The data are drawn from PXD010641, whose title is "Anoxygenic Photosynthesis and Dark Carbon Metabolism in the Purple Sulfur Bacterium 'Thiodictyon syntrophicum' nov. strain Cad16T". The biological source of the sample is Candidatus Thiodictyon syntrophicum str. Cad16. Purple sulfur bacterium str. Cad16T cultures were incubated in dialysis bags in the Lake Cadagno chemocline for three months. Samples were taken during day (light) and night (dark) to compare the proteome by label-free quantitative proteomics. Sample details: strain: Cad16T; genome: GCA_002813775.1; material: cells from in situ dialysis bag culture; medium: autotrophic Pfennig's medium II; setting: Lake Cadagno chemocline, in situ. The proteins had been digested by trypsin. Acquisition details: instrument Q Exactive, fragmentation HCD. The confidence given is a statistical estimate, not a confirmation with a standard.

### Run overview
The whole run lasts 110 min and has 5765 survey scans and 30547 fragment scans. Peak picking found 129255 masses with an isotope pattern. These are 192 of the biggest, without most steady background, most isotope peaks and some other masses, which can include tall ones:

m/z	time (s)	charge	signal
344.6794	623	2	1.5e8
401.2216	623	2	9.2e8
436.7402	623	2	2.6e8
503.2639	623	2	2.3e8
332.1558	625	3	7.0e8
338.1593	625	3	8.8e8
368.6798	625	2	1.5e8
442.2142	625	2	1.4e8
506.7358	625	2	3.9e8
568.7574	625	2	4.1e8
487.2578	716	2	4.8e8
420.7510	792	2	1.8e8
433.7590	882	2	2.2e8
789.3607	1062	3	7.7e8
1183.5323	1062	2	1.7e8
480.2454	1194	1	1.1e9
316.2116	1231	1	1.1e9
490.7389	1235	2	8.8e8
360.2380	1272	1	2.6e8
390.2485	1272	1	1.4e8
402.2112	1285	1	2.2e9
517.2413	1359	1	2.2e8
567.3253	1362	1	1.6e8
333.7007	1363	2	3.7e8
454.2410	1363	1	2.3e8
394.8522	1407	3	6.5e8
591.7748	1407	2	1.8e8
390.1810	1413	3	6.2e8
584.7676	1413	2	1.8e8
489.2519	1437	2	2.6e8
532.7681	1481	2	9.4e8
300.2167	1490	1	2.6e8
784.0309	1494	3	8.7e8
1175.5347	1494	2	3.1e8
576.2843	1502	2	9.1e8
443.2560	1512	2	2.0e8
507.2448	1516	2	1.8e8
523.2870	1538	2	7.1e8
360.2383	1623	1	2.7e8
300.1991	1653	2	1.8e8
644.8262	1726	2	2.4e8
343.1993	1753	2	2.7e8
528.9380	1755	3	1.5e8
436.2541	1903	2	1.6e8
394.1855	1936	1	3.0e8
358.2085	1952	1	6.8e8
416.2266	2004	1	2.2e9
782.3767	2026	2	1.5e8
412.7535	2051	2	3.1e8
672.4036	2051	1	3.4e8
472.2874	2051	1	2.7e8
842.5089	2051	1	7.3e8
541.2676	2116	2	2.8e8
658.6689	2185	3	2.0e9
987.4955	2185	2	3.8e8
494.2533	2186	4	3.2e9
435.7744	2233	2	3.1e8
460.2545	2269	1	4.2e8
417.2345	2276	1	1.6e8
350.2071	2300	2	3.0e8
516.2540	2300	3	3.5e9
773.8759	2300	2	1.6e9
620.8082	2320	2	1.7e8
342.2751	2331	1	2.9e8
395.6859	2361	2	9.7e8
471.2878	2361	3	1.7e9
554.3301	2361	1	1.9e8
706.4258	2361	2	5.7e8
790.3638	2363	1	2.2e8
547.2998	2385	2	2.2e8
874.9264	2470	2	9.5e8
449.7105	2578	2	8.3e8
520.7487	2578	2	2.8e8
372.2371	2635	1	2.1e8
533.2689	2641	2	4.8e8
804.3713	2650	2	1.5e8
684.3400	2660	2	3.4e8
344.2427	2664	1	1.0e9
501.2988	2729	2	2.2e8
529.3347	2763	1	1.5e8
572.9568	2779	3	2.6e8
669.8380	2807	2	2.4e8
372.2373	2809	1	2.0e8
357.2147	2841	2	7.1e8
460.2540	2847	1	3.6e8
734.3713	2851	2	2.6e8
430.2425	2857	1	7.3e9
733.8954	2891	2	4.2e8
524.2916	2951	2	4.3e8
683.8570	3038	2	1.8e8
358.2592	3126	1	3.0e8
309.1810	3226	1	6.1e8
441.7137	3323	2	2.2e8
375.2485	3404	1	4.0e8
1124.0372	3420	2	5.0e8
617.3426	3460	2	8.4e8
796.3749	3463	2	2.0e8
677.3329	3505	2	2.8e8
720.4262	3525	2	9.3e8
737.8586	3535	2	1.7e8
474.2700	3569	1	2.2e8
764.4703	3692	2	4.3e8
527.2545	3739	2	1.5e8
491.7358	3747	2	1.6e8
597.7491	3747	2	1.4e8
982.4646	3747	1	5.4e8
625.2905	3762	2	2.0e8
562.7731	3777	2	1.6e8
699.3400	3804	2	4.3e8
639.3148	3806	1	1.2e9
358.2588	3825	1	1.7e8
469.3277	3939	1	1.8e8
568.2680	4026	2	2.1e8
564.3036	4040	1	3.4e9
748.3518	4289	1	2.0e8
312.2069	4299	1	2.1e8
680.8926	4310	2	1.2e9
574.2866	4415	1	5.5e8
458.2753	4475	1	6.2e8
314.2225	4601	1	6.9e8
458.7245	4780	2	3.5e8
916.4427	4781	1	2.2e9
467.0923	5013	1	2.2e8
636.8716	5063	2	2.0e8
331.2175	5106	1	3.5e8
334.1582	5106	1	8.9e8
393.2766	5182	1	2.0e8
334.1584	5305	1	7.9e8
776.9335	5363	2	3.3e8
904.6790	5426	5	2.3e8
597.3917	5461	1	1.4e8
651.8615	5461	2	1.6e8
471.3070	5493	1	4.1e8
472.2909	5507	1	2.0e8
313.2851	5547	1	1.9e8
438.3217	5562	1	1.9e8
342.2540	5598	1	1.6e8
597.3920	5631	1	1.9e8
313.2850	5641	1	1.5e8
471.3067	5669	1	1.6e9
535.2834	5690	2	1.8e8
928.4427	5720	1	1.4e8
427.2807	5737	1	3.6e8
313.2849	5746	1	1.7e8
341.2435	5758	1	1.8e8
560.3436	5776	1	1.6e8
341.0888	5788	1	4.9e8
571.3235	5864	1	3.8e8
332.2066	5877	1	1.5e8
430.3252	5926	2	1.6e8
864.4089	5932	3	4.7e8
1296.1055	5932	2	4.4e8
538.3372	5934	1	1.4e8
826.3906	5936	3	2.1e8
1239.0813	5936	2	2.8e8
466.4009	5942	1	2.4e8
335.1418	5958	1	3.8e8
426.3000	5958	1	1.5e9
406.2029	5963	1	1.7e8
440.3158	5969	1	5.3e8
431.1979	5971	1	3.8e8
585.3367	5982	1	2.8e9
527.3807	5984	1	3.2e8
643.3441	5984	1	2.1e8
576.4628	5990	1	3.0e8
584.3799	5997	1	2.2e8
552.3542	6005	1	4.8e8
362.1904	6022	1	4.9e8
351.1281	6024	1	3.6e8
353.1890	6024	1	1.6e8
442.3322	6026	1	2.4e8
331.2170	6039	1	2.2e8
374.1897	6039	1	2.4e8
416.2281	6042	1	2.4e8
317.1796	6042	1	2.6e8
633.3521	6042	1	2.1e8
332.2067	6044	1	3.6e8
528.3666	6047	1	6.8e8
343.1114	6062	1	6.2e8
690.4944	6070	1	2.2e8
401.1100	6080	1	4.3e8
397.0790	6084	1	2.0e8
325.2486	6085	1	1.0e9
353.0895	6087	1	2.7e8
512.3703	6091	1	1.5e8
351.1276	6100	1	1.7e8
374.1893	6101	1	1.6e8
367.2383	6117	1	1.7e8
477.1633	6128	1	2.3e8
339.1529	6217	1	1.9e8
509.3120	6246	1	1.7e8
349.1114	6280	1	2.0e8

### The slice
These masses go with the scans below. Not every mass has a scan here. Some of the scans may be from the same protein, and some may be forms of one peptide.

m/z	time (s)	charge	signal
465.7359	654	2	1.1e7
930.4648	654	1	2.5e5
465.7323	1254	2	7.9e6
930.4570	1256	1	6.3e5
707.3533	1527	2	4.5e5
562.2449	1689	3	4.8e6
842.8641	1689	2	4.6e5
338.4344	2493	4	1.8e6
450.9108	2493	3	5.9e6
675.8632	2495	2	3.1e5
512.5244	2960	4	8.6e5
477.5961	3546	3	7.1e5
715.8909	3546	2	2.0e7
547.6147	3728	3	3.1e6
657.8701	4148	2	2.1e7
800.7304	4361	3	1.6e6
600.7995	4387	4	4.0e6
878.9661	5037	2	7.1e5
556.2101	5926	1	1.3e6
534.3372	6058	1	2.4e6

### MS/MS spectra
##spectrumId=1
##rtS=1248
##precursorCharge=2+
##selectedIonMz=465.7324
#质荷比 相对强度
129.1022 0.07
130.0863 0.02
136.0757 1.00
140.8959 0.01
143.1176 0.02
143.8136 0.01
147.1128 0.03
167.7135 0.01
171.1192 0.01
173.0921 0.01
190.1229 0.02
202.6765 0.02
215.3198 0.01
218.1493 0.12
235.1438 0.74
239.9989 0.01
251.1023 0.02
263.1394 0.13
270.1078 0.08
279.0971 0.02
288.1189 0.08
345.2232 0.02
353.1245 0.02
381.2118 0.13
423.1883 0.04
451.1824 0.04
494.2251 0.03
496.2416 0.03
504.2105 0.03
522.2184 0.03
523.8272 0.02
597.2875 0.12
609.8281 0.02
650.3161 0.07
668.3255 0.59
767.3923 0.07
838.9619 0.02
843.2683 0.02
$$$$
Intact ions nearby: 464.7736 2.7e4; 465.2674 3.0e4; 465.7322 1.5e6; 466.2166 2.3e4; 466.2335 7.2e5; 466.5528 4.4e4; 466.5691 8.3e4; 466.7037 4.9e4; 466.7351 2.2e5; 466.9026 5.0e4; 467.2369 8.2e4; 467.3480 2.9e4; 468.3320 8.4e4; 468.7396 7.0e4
Assigned peaks: y1 +K = 147.1128 | y2 +A = 218.1493 | y3 +Y = 381.2118 | y4 +D = 496.2416 | y5 +T = 597.2875 | y6 +A = 668.3255 | y7 +V = 767.3923 | b2 +YV = 263.1394 | y1-H2O = 129.1022 | y1-NH3 = 130.0863 | y6-H2O = 650.3161 | a2 = 235.1438 | internal AT = 173.0921 | internal DY-CO = 251.1023 | internal ATD-H2O = 270.1078 | internal DY = 279.0971 | internal ATD = 288.1189 | internal ATDY = 451.1824 | imm(Y) = 136.0757
What it could be:
1. YVATDYAK (prob. 0.99)
From: Glutamate synthase (THSYN_22505, A0A2K8UD26, Candidatus Thiodictyon)

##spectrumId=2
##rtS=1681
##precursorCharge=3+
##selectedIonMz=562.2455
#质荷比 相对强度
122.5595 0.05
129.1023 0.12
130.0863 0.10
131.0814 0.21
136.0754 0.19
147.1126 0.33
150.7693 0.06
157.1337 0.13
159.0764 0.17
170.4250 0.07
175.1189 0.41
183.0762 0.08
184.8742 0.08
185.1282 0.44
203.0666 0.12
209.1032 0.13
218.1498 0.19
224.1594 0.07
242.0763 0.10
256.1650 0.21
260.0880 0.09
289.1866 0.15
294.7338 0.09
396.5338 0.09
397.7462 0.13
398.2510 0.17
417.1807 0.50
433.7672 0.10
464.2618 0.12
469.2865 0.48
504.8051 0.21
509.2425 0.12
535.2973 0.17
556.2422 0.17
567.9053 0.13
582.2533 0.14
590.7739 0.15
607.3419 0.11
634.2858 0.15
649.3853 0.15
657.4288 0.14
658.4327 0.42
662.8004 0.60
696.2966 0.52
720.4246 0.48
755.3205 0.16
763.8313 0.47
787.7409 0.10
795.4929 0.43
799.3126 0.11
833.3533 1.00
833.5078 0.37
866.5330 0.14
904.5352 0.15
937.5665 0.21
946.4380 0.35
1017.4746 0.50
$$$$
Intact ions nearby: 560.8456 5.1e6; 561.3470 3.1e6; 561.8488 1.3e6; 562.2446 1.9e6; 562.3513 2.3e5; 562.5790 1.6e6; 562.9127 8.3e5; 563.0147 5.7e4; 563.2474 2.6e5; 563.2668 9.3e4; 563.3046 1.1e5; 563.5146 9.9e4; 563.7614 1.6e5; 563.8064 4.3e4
Assigned peaks: y1 +R = 175.1189 | y4 +YED = 582.2533 | y5 +N = 696.2966 | y6 +H = 833.3533 | y6²⁺ = 417.1807 | y7 +I = 946.4380 | y8 +A = 1017.4746 | y8²⁺ = 509.2425 | y9²⁺ +Y = 590.7739 | y10²⁺ +S = 634.2858 | y11²⁺ +G = 662.8004 | y13²⁺ +SD = 763.8313 | b2 +GT = 159.0764 | y13-NH3²⁺ = 755.3205 | a2 = 131.0814 | prec-H2O³⁺ = 556.2422 | internal SD = 203.0666 | internal SDG-H2O = 242.0763 | internal SDG = 260.0880 | imm(Y) = 136.0754
What it could be:
1. GTSDGSYAIHNYEDR (prob. 0.99)
From: Glutamate synthase (THSYN_22505, A0A2K8UD26, Candidatus Thiodictyon)
Looks chimeric with: LAAAHAALLAAK [z=2] - y1 = 147.1126 | b2 = 185.1282 | y2 = 218.1498 | b3 = 256.1650 | y3 = 289.1866 | b5 = 464.2618 | b6 = 535.2973 | y7 = 657.4288

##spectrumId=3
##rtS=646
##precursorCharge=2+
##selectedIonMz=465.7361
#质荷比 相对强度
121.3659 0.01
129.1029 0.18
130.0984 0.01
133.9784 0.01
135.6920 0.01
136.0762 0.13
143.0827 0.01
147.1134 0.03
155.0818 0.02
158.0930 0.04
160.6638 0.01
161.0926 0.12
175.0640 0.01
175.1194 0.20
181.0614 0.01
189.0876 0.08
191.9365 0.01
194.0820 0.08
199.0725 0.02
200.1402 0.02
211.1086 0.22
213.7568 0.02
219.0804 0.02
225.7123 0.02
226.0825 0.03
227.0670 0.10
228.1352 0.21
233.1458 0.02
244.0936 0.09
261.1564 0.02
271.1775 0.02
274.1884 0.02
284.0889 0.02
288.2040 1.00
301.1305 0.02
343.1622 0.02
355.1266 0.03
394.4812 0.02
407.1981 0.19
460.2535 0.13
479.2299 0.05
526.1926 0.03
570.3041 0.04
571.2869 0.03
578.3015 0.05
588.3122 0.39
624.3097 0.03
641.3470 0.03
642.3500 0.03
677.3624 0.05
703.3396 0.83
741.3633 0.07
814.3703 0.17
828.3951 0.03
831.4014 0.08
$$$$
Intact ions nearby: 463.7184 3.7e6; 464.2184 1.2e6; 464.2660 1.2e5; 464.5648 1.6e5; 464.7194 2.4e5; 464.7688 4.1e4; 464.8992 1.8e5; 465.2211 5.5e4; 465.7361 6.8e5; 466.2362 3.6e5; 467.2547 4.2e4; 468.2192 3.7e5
Assigned peaks: y1 +R = 175.1194 | y2 +L = 288.2040 | y4 +GD = 460.2535 | y5 +Q = 588.3122 | y6 +D = 703.3396 | y7 +Q = 831.4014 | b2 +VQ = 228.1352 | b3 +D = 343.1622 | y1-NH3 = 158.0930 | y2-NH3 = 271.1775 | y5-H2O = 570.3041 | y5-NH3 = 571.2869 | y7-NH3 = 814.3703 | y7-H2O²⁺ = 407.1981 | b2-NH3 = 211.1086 | a2 = 200.1402 | internal QD = 244.0936
What it could be:
1. VQDQGDLR (prob. 0.99)
From: Glutamate synthase (THSYN_22505, A0A2K8UD26, Candidatus Thiodictyon)
Looks chimeric with: TSYVM[Oxidation]ANK [z=2] - y1 = 147.1134 | b2 = 189.0876 | y2 = 261.1564 | y4 = 479.2299 | y5 = 578.3015 | y6 = 741.3633 | y7 = 828.3951

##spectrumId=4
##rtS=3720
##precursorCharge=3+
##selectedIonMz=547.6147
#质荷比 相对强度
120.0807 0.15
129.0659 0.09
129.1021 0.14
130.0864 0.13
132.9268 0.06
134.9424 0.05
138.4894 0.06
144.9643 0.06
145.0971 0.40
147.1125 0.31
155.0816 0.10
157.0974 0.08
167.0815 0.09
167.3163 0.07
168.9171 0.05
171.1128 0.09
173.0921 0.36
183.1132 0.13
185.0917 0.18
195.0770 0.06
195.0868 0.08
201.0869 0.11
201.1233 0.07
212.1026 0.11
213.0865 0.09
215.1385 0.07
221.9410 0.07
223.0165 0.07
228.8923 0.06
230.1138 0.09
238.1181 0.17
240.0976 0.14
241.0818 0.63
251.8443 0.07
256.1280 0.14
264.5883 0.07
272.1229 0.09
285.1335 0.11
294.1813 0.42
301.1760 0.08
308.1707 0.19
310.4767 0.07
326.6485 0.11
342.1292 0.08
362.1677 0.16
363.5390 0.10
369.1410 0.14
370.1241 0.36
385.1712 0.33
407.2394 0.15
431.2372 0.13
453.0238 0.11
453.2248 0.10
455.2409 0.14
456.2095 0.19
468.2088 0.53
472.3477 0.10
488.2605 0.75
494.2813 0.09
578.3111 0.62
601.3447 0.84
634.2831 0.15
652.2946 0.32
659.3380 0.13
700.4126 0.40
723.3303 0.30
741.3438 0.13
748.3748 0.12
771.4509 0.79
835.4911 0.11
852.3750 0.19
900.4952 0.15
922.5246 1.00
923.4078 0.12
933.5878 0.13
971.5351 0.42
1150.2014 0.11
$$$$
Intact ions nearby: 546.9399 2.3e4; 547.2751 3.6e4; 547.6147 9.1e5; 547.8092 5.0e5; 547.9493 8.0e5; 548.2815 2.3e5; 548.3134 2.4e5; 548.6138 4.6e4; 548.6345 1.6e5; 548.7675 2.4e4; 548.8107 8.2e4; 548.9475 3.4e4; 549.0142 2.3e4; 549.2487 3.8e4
Assigned peaks: y1 +K = 147.1125 | y2 +F = 294.1813 | y3 +H = 431.2372 | y4 +G = 488.2605 | y5 +L = 601.3447 | y5²⁺ = 301.1760 | y6 +V = 700.4126 | y7 +A = 771.4509 | y8 +E = 900.4952 | y9 +A = 971.5351 | y11²⁺ +PS = 578.3111 | b7 = 741.3438 | y1-H2O = 129.1021 | y1-NH3 = 130.0864 | y14-NH3²⁺ = 748.3748 | b2-H2O = 240.0976 | b2-NH3 = 241.0818 | b3-H2O = 369.1410 | b3-NH3 = 370.1241 | b4-H2O = 468.2088 | b6-H2O = 652.2946 | b7-H2O = 723.3303 | b8-H2O = 852.3750 | b9-H2O = 923.4078 | a2 = 230.1138 | internal PS-CO = 157.0974 | internal PS-H2O = 167.0815 | internal AV = 171.1128 | internal AE-CO = 173.0921 | internal PS = 185.0917 | internal GH = 195.0868 | internal AE = 201.0869 | internal PSA-H2O = 238.1181 | internal PSA = 256.1280 | internal AEA = 272.1229 | internal HF = 285.1335 | internal LGH = 308.1707 | internal PSAE = 385.1712 | internal VLGH = 407.2394 | internal LGHF = 455.2409 | internal PSAEA = 456.2095 | imm(F) = 120.0807
What it could be:
1. QEEVPSAEAVLGHFK (prob. 0.99)
From: Glutamate synthase (THSYN_22505, A0A2K8UD26, Candidatus Thiodictyon)

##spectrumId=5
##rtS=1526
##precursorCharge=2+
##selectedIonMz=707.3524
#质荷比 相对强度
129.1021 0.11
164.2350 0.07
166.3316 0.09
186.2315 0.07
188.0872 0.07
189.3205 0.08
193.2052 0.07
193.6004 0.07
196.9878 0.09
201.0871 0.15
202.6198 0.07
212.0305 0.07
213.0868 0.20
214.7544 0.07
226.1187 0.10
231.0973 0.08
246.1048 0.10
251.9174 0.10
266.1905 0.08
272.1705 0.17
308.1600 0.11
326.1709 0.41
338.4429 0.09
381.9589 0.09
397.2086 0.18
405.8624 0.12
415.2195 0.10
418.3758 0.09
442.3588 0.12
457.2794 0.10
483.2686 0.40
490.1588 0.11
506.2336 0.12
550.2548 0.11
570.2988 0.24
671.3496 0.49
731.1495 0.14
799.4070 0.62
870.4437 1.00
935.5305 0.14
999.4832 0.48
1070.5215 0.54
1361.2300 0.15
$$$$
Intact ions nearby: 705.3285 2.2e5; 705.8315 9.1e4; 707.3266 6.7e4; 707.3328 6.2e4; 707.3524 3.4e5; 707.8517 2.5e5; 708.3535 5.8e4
Assigned peaks: y2 +PR = 272.1705 | y4 +PN = 483.2686 | y5 +S = 570.2988 | y6 +T = 671.3496 | y7 +Q = 799.4070 | y8 +A = 870.4437 | y9 +E = 999.4832 | y10 +A = 1070.5215 | b2 +ET = 231.0973 | b4 +LA = 415.2195 | b2-H2O = 213.0868 | b3-H2O = 326.1709 | b4-H2O = 397.2086 | internal AE = 201.0871
What it could be:
1. ETLAEAQTSPNPR (prob. 0.99)
From: Co-chaperone protein HscB homolog (hscB, A0A2K8UEV5, Candidatus Thiodictyon)

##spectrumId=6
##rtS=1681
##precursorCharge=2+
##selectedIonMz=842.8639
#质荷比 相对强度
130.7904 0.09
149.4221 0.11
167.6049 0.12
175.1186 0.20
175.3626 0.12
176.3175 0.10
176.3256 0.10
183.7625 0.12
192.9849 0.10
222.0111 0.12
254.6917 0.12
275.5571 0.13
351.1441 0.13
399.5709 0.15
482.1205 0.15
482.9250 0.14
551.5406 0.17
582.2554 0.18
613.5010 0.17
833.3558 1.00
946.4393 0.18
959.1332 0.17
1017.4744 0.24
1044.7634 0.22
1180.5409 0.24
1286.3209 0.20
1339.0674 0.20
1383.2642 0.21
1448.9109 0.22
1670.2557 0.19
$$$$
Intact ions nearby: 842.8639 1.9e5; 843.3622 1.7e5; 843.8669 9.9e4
The same neutral mass as scan 2, in a different charge state and at about the same time. Shared peaks include that scan's y1, y4, y6, y7 and y8.
Assigned peaks: y1 +R = 175.1186 | y4 +YED = 582.2554 | y6 +HN = 833.3558 | y7 +I = 946.4393 | y8 +A = 1017.4744 | y9 +Y = 1180.5409
What it could be:
1. GTSDGSYAIHNYEDR (prob. 0.90)
From: Glutamate synthase (THSYN_22505, A0A2K8UD26, Candidatus Thiodictyon)

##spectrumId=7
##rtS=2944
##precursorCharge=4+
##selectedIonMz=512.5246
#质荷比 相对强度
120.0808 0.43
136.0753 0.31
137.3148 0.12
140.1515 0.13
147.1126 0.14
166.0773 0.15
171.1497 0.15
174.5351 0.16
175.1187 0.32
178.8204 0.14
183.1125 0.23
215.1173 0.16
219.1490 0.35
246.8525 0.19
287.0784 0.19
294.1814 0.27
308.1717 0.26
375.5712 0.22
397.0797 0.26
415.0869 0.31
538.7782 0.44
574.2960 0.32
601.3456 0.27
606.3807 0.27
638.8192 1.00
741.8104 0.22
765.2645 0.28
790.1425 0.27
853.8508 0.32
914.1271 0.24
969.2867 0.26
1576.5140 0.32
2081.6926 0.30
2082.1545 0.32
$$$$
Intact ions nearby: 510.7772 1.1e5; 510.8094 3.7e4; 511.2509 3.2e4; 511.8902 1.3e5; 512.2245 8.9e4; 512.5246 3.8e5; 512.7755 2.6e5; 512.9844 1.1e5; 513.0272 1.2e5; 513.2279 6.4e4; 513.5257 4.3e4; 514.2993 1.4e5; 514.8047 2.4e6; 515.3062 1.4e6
Compared with scan 4, the neutral mass is about 406.25 Da heavier. Shared peaks include scan 4's y1, y2 and y5.
Assigned peaks: y1 +K = 147.1126 | y2 +F = 294.1814 | y5 +LGH = 601.3456 | b9²⁺ = 538.7782 | b10²⁺ +A = 574.2960 | b11²⁺ +E = 638.8192 | internal LGH = 308.1717 | imm(F) = 120.0808
What it could be:
1. HLRQEEVPSAEAVLGHFK (prob. 0.90)
From: Glutamate synthase (THSYN_22505, A0A2K8UD26, Candidatus Thiodictyon)

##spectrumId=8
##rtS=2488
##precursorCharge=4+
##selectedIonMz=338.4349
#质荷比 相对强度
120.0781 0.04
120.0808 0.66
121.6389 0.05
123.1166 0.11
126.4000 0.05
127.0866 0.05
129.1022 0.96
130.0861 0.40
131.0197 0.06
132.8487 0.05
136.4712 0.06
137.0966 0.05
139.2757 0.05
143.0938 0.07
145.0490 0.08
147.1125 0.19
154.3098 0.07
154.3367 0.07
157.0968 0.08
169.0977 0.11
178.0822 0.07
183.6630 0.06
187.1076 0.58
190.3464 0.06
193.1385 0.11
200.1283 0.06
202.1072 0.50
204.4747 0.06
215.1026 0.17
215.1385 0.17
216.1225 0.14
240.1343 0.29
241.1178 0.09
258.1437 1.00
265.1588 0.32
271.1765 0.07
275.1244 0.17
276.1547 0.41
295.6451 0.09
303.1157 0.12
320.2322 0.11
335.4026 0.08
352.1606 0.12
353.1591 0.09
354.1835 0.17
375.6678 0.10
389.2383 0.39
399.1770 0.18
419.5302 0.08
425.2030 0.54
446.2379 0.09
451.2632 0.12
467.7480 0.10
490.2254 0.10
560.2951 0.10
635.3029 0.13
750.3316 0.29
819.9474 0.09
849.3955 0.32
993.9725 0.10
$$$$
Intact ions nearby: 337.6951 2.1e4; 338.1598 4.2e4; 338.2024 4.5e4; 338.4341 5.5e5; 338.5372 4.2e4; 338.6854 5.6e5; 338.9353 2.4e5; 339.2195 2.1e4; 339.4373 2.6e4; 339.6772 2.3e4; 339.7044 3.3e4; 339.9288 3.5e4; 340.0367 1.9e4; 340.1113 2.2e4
Assigned peaks: y1 +K = 147.1125 | y2 +E = 276.1547 | y3 +L = 389.2383 | b2 +VD = 215.1026 | b7 = 849.3955 | b7²⁺ = 425.2030 | y1-H2O = 129.1022 | y1-NH3 = 130.0861 | y2-H2O = 258.1437 | y9-NH3²⁺ = 560.2951 | a2 = 187.1076 | internal HH = 275.1244 | internal DVH = 352.1606 | internal HFN = 399.1770 | imm(F) = 120.0808
What it could be:
1. VDVHHFNLLEK (prob. 0.99)
From: Glutamate synthase (THSYN_22505, A0A2K8UD26, Candidatus Thiodictyon)

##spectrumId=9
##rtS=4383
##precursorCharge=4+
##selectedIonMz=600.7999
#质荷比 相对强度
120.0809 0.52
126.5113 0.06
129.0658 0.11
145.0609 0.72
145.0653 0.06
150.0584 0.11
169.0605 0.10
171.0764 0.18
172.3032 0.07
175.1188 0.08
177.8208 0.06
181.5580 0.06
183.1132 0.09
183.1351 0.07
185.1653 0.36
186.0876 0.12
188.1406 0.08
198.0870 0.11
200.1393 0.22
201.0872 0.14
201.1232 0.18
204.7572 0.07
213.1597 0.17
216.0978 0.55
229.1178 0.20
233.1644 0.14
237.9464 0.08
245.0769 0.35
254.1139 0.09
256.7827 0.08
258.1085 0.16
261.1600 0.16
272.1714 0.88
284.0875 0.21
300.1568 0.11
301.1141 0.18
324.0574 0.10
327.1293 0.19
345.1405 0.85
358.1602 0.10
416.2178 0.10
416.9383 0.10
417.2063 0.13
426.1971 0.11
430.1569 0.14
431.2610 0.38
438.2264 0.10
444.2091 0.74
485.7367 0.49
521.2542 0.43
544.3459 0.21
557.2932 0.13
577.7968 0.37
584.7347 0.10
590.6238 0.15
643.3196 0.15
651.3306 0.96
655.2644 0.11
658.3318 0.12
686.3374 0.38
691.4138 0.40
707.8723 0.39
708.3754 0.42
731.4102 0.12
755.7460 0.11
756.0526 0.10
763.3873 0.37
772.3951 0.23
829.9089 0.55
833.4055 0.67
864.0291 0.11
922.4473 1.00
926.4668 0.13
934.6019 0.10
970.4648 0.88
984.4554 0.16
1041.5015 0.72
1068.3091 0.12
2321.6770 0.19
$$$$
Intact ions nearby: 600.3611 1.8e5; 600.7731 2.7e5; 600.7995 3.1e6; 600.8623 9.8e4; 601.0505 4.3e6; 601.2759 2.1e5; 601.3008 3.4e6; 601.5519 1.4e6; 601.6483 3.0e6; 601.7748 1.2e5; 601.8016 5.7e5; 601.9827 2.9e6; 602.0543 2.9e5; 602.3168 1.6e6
Assigned peaks: y1 +R = 175.1188 | y2 +P = 272.1714 | y5 +NYH = 686.3374 | y6 +F = 833.4055 | y6²⁺ = 417.2063 | y7 +H = 970.4648 | y7²⁺ = 485.7367 | y8 +A = 1041.5015 | y8²⁺ = 521.2542 | y9²⁺ +L = 577.7968 | y10²⁺ +F = 651.3306 | y11²⁺ +L = 707.8723 | y12²⁺ +E = 772.3951 | y13²⁺ +D = 829.9089 | y15²⁺ +GQ = 922.4473 | b2 +SG = 145.0609 | b3 +A = 216.0978 | b4 +E = 345.1405 | b5 +V = 444.2091 | b6 +I = 557.2932 | y12-H2O²⁺ = 763.3873 | b3-H2O = 198.0870 | b4-H2O = 327.1293 | b5-H2O = 426.1971 | internal GA = 129.0658 | internal VI-CO = 185.1653 | internal GQ = 186.0876 | internal AE = 201.0872 | internal EV-CO = 201.1232 | internal VI = 213.1597 | internal EV = 229.1178 | internal LF-CO = 233.1644 | internal DE = 245.0769 | internal GAE = 258.1085 | internal LF = 261.1600 | internal AEV = 300.1568 | internal GQD = 301.1141 | internal DEL = 358.1602 | internal GQDE = 430.1569 | imm(F) = 120.0809 | y11²⁺ M+1 = 708.3754
What it could be:
1. SGAEVIGQDELFLAHFNYHPR (prob. 0.99)
From: Glutamate synthase (THSYN_22505, A0A2K8UD26, Candidatus Thiodictyon)

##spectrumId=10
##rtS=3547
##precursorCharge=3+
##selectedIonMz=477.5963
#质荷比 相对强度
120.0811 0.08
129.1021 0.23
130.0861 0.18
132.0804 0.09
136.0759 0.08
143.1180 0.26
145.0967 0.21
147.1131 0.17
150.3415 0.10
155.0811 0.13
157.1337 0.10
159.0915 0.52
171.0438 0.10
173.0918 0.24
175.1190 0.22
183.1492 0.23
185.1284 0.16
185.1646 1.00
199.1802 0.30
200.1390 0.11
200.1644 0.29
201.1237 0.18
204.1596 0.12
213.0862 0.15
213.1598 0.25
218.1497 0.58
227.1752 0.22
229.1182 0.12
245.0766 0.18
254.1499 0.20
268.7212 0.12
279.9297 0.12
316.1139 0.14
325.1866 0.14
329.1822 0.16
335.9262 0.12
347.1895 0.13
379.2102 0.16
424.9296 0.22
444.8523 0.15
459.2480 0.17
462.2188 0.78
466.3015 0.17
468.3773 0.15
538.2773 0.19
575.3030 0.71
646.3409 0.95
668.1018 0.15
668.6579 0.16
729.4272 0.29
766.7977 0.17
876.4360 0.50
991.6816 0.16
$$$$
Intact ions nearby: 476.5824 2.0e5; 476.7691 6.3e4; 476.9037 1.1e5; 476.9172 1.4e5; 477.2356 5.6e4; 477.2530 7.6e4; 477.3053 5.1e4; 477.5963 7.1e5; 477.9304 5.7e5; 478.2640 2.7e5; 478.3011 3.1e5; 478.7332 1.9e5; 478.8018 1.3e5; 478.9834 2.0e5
Assigned peaks: y1 +K = 147.1131 | y2 +A = 218.1497 | y3 +E = 347.1895 | y4 +D = 462.2188 | y5 +I = 575.3030 | y6 +A = 646.3409 | y8 +TE = 876.4360 | b2 +VI = 213.1598 | y1-H2O = 129.1021 | y1-NH3 = 130.0861 | y2-H2O = 200.1390 | y2-NH3 = 201.1237 | y3-H2O = 329.1822 | b5-H2O = 466.3015 | a2 = 185.1646 | internal TA-CO = 145.0967 | internal TA-H2O = 155.0811 | internal AI-CO = 157.1337 | internal TA = 173.0918 | internal AI = 185.1284 | internal ID = 229.1182 | internal DE = 245.0766 | internal DEA = 316.1139
What it could be:
1. VIGLTATEAIDEAK (prob. 0.99)
From: Glutamate synthase (THSYN_22505, A0A2K8UD26, Candidatus Thiodictyon)

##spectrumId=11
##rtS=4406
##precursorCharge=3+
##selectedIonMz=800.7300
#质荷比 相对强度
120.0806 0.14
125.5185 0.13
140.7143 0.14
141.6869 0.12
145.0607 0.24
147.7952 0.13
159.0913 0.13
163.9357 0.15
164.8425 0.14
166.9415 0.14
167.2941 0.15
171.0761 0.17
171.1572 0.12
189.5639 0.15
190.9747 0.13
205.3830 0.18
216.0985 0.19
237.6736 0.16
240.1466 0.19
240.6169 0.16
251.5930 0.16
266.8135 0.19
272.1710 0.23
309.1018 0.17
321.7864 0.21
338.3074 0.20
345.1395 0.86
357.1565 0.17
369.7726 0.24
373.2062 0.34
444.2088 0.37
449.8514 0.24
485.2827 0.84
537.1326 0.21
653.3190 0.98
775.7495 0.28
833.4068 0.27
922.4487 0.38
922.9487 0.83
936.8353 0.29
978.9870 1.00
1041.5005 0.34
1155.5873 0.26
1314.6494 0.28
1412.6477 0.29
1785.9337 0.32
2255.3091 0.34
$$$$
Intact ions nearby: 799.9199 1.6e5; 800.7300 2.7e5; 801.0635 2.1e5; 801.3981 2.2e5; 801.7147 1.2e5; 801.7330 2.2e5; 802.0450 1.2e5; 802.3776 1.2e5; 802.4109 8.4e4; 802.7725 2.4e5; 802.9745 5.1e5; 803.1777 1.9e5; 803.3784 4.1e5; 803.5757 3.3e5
The same neutral mass as scan 9, at another charge and at about the same time. Shared peaks include that scan's b2, b3, b4, b5, y2, y6, y8 and y15²⁺.
Assigned peaks: y2 +PR = 272.1710 | y6 = 833.4068 | y8 +AH = 1041.5005 | y15²⁺ = 922.4487 | y16²⁺ +I = 978.9870 | b2 +SG = 145.0607 | b3 +A = 216.0985 | b4 +E = 345.1395 | b5 +V = 444.2088 | imm(F) = 120.0806 | y15²⁺ M+1 = 922.9487
What it could be:
1. SGAEVIGQDELFLAHFNYHPR (prob. 0.90)
From: Glutamate synthase (THSYN_22505, A0A2K8UD26, Candidatus Thiodictyon)

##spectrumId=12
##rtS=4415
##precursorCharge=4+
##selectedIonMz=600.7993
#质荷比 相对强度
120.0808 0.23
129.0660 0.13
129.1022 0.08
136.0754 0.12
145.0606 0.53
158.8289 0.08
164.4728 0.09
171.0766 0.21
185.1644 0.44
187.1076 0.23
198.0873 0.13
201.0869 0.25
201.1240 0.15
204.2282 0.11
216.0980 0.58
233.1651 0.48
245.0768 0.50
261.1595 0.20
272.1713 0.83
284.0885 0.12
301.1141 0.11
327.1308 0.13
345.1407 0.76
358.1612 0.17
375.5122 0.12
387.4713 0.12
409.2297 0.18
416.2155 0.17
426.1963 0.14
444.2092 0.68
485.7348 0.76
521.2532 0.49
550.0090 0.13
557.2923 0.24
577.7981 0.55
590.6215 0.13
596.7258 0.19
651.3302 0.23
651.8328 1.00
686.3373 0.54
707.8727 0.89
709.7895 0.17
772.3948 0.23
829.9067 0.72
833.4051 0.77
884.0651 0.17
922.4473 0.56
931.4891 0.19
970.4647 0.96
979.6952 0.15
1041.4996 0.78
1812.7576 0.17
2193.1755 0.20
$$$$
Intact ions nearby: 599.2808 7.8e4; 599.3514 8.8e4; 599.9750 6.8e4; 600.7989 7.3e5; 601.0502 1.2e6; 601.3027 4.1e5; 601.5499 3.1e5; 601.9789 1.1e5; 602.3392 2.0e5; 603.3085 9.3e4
Same neutral mass as scan 11, in a different charge state and at about the same time. Recurring here: scan 11's b2, b3, b4, b5, y2, y6, y8 and y15²⁺.
Assigned peaks: y2 +PR = 272.1713 | y3 +H = 409.2297 | y5 +NY = 686.3373 | y6 +F = 833.4051 | y7 +H = 970.4647 | y7²⁺ = 485.7348 | y8 +A = 1041.4996 | y8²⁺ = 521.2532 | y9²⁺ +L = 577.7981 | y10²⁺ +F = 651.3302 | y11²⁺ +L = 707.8727 | y12²⁺ +E = 772.3948 | y13²⁺ +D = 829.9067 | y15²⁺ +GQ = 922.4473 | b2 +SG = 145.0606 | b3 +A = 216.0980 | b4 +E = 345.1407 | b5 +V = 444.2092 | b6 +I = 557.2923 | b3-H2O = 198.0873 | b4-H2O = 327.1308 | b5-H2O = 426.1963 | a5 = 416.2155 | internal GA = 129.0660 | internal AE = 201.0869 | internal LF-CO = 233.1651 | internal DE = 245.0768 | internal LF = 261.1595 | internal GQD = 301.1141 | internal DEL = 358.1612 | imm(F) = 120.0808 | imm(Y) = 136.0754
What it could be:
1. SGAEVIGQDELFLAHFNYHPR (prob. 0.99)
From: Glutamate synthase (THSYN_22505, A0A2K8UD26, Candidatus Thiodictyon)

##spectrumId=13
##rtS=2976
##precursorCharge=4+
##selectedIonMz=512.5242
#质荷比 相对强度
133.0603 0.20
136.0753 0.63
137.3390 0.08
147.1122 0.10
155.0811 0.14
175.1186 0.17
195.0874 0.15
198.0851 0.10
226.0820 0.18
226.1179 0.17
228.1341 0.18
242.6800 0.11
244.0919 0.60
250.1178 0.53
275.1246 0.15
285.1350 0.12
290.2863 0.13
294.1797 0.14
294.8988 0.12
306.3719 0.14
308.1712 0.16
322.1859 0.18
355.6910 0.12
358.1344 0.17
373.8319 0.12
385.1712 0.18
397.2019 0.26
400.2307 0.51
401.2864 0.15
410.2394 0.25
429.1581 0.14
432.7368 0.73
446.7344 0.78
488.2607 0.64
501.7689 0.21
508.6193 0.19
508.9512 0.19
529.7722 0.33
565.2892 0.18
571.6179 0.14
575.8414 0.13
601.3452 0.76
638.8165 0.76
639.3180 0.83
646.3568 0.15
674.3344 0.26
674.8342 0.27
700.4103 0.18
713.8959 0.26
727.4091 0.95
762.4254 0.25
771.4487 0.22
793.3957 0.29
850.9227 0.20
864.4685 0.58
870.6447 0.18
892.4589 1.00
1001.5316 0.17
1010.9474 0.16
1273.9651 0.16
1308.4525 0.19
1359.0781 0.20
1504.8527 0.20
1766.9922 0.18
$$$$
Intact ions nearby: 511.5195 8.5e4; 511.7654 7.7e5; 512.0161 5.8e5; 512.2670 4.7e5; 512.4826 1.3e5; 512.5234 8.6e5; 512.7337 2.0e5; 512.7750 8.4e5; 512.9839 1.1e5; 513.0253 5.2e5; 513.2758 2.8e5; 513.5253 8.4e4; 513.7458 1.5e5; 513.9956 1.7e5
Same precursor as scan 7. The peaks in common include scan 7's b11²⁺, y1, y2 and y5.
Assigned peaks: y1 +K = 147.1122 | y2 +F = 294.1797 | y4 +GH = 488.2607 | y5 +L = 601.3452 | y6 +V = 700.4103 | y7 +A = 771.4487 | b6 = 793.3957 | b6²⁺ = 397.2019 | b7 +V = 892.4589 | b7²⁺ = 446.7344 | b11²⁺ = 638.8165 | b12²⁺ +A = 674.3344 | b9-H2O²⁺ = 529.7722 | b10-H2O²⁺ = 565.2892 | a7 = 864.4685 | internal LGH = 308.1712 | internal PSAE = 385.1712 | b11²⁺ M+1 = 639.3180 | b12²⁺ M+1 = 674.8342
What it could be:
1. HLRQEEVPSAEAVLGHFK (prob. 0.90)
From: Glutamate synthase (THSYN_22505, A0A2K8UD26, Candidatus Thiodictyon)

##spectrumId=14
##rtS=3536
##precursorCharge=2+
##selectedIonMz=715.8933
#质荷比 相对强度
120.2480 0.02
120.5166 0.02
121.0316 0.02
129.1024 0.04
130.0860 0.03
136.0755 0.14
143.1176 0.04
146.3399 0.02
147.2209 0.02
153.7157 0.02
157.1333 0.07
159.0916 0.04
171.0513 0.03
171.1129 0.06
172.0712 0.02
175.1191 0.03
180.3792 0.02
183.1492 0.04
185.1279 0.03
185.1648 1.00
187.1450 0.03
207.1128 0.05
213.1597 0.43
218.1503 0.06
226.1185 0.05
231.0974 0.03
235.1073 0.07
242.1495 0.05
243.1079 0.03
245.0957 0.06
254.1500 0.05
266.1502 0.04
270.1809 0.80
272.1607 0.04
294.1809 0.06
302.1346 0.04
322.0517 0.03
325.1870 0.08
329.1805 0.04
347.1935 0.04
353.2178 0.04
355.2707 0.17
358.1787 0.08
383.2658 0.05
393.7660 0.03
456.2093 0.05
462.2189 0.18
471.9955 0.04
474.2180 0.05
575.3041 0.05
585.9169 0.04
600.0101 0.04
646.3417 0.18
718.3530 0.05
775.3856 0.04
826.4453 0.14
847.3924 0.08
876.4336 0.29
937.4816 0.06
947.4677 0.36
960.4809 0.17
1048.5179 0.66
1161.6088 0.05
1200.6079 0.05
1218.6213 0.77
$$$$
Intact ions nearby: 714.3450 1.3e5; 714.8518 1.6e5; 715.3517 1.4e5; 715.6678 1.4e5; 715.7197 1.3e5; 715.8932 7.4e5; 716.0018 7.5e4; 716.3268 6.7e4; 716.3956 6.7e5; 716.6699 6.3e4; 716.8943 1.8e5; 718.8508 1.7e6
Same neutral mass as scan 10, at another charge and at about the same time. Recurring here: that scan's b2, y2, y3, y4, y5, y6 and y8.
Assigned peaks: y2 +AK = 218.1503 | y3 +E = 347.1935 | y4 +D = 462.2189 | y5 +I = 575.3041 | y6 +A = 646.3417 | y7 +E = 775.3856 | y8 +T = 876.4336 | y9 +A = 947.4677 | y10 +T = 1048.5179 | y11 +L = 1161.6088 | y12 +G = 1218.6213 | b2 +VI = 213.1597 | b3 +G = 270.1809 | b4 +L = 383.2658 | y1-H2O = 129.1024 | y1-NH3 = 130.0860 | y3-H2O = 329.1805 | y12-H2O = 1200.6079 | a2 = 185.1648 | a4 = 355.2707 | internal IG-CO = 143.1176 | internal AI-CO = 157.1333 | internal IG = 171.1129 | internal AI = 185.1279 | internal TE = 231.0974 | internal GLT-H2O = 254.1500 | internal GLT = 272.1607 | internal ATE = 302.1346
What it could be:
1. VIGLTATEAIDEAK (prob. 0.99)
From: Glutamate synthase (THSYN_22505, A0A2K8UD26, Candidatus Thiodictyon)

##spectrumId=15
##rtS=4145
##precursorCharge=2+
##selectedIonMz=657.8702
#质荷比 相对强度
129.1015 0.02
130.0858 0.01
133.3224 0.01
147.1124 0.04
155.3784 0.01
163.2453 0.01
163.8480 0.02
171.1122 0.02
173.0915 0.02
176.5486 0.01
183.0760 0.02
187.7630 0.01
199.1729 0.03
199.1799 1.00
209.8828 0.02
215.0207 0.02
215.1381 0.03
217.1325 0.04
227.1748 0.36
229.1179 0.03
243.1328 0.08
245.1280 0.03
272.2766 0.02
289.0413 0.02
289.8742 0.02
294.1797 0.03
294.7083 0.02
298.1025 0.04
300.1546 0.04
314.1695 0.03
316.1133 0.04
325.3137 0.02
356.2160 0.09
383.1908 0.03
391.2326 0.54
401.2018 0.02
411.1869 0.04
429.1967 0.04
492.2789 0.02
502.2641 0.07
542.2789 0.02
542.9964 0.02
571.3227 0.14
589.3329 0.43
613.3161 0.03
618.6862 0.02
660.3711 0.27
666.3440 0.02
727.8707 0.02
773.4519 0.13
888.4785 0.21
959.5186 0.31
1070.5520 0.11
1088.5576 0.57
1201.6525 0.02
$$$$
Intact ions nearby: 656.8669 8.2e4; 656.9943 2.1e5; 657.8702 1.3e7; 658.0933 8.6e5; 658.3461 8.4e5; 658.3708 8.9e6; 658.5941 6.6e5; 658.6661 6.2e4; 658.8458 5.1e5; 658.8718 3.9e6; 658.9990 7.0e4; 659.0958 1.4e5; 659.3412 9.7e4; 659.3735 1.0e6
Assigned peaks: y1 +K = 147.1124 | y2 +F = 294.1797 | y3 +P = 391.2326 | y4 +T = 492.2789 | y5 +P = 589.3329 | y6 +A = 660.3711 | y7 +L = 773.4519 | y8 +D = 888.4785 | y9 +A = 959.5186 | y10 +E = 1088.5576 | y11 +I = 1201.6525 | b2 +LI = 227.1748 | b3 +E = 356.2160 | b5 +AD = 542.2789 | y1-H2O = 129.1015 | y1-NH3 = 130.0858 | y5-H2O = 571.3227 | y10-H2O = 1070.5520 | a2 = 199.1799 | internal IE-CO = 215.1381 | internal PF-CO = 217.1325 | internal DL = 229.1179 | internal IE = 243.1328 | internal PF = 245.1280 | internal EAD-H2O = 298.1025 | internal ADL = 300.1546 | internal IEA = 314.1695 | internal EAD = 316.1133 | internal IEAD = 429.1967
What it could be:
1. LIEADLAPTPFK (prob. 0.99)
From: Glutamate synthase (THSYN_22505, A0A2K8UD26, Candidatus Thiodictyon)

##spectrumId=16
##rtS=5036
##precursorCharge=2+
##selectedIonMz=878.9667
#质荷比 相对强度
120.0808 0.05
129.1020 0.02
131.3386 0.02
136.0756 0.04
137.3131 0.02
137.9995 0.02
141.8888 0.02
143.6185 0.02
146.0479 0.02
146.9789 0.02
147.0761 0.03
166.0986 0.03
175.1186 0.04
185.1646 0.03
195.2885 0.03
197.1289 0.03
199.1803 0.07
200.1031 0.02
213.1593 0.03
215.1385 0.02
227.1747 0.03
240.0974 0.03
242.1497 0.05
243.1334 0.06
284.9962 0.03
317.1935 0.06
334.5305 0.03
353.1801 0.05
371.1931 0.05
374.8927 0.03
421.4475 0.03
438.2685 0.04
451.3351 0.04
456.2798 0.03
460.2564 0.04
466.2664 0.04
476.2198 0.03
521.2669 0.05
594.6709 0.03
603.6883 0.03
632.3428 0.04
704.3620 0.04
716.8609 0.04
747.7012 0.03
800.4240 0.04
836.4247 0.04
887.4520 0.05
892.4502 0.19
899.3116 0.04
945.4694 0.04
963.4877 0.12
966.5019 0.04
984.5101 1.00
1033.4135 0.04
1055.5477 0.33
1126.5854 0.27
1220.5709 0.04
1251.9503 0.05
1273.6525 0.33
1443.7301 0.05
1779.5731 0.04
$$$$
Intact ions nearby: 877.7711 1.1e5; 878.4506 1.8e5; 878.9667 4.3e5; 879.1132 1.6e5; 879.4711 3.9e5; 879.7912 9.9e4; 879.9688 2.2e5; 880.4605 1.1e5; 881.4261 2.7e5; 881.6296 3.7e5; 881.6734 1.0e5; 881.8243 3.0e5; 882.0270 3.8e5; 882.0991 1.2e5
Assigned peaks: y1 +R = 175.1186 | y3 +AA = 317.1935 | y8 = 800.4240 | y9 +S = 887.4520 | y10 +P = 984.5101 | y11 +A = 1055.5477 | y12 +A = 1126.5854 | y13 +F = 1273.6525 | b2 +EL = 243.1334 | b4 +AG = 371.1931 | y10-H2O = 966.5019 | b4-H2O = 353.1801 | b5-H2O = 466.2664 | a2 = 215.1385 | internal LAG = 242.1497 | imm(F) = 120.0808
What it could be:
1. ELAGLFAAPSPASLDAAR (prob. 0.99)
From: Co-chaperone protein HscB homolog (hscB, A0A2K8UEV5, Candidatus Thiodictyon)

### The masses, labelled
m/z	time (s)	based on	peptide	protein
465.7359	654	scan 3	VQDQGDLR	Glutamate synthase (A0A2K8UD26)
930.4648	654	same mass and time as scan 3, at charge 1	VQDQGDLR	Glutamate synthase (A0A2K8UD26)
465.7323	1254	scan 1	YVATDYAK	Glutamate synthase (A0A2K8UD26)
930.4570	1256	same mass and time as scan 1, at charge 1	YVATDYAK	Glutamate synthase (A0A2K8UD26)
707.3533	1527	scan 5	ETLAEAQTSPNPR	hscB
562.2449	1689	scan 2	GTSDGSYAIHNYEDR	Glutamate synthase (A0A2K8UD26)
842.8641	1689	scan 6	GTSDGSYAIHNYEDR	Glutamate synthase (A0A2K8UD26)
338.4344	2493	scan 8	VDVHHFNLLEK	Glutamate synthase (A0A2K8UD26)
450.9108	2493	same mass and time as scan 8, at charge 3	VDVHHFNLLEK	Glutamate synthase (A0A2K8UD26)
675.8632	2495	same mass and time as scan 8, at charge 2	VDVHHFNLLEK	Glutamate synthase (A0A2K8UD26)
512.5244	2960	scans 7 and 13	HLRQEEVPSAEAVLGHFK	Glutamate synthase (A0A2K8UD26)
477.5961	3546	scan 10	VIGLTATEAIDEAK	Glutamate synthase (A0A2K8UD26)
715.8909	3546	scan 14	VIGLTATEAIDEAK	Glutamate synthase (A0A2K8UD26)
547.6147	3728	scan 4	QEEVPSAEAVLGHFK	Glutamate synthase (A0A2K8UD26)
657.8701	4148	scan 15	LIEADLAPTPFK	Glutamate synthase (A0A2K8UD26)
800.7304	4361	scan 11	SGAEVIGQDELFLAHFNYHPR	Glutamate synthase (A0A2K8UD26)
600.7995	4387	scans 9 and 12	SGAEVIGQDELFLAHFNYHPR	Glutamate synthase (A0A2K8UD26)
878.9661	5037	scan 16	ELAGLFAAPSPASLDAAR	hscB
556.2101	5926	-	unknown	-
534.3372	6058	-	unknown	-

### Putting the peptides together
- Scans 1, 2, 3, 4, 6, 7, 8, 9, 10, 11, 12, 13, 14 and 15: 9 peptides of Glutamate synthase (THSYN_22505, A0A2K8UD26, Candidatus Thiodictyon). These scans cover residues 489-573, 576-589 and 625-632 of its 654 residues.
- Scans 5 and 16: 2 peptides of Co-chaperone protein HscB homolog (hscB, A0A2K8UEV5, Candidatus Thiodictyon). These scans cover residues 105-117 and 137-154 of its 181 residues.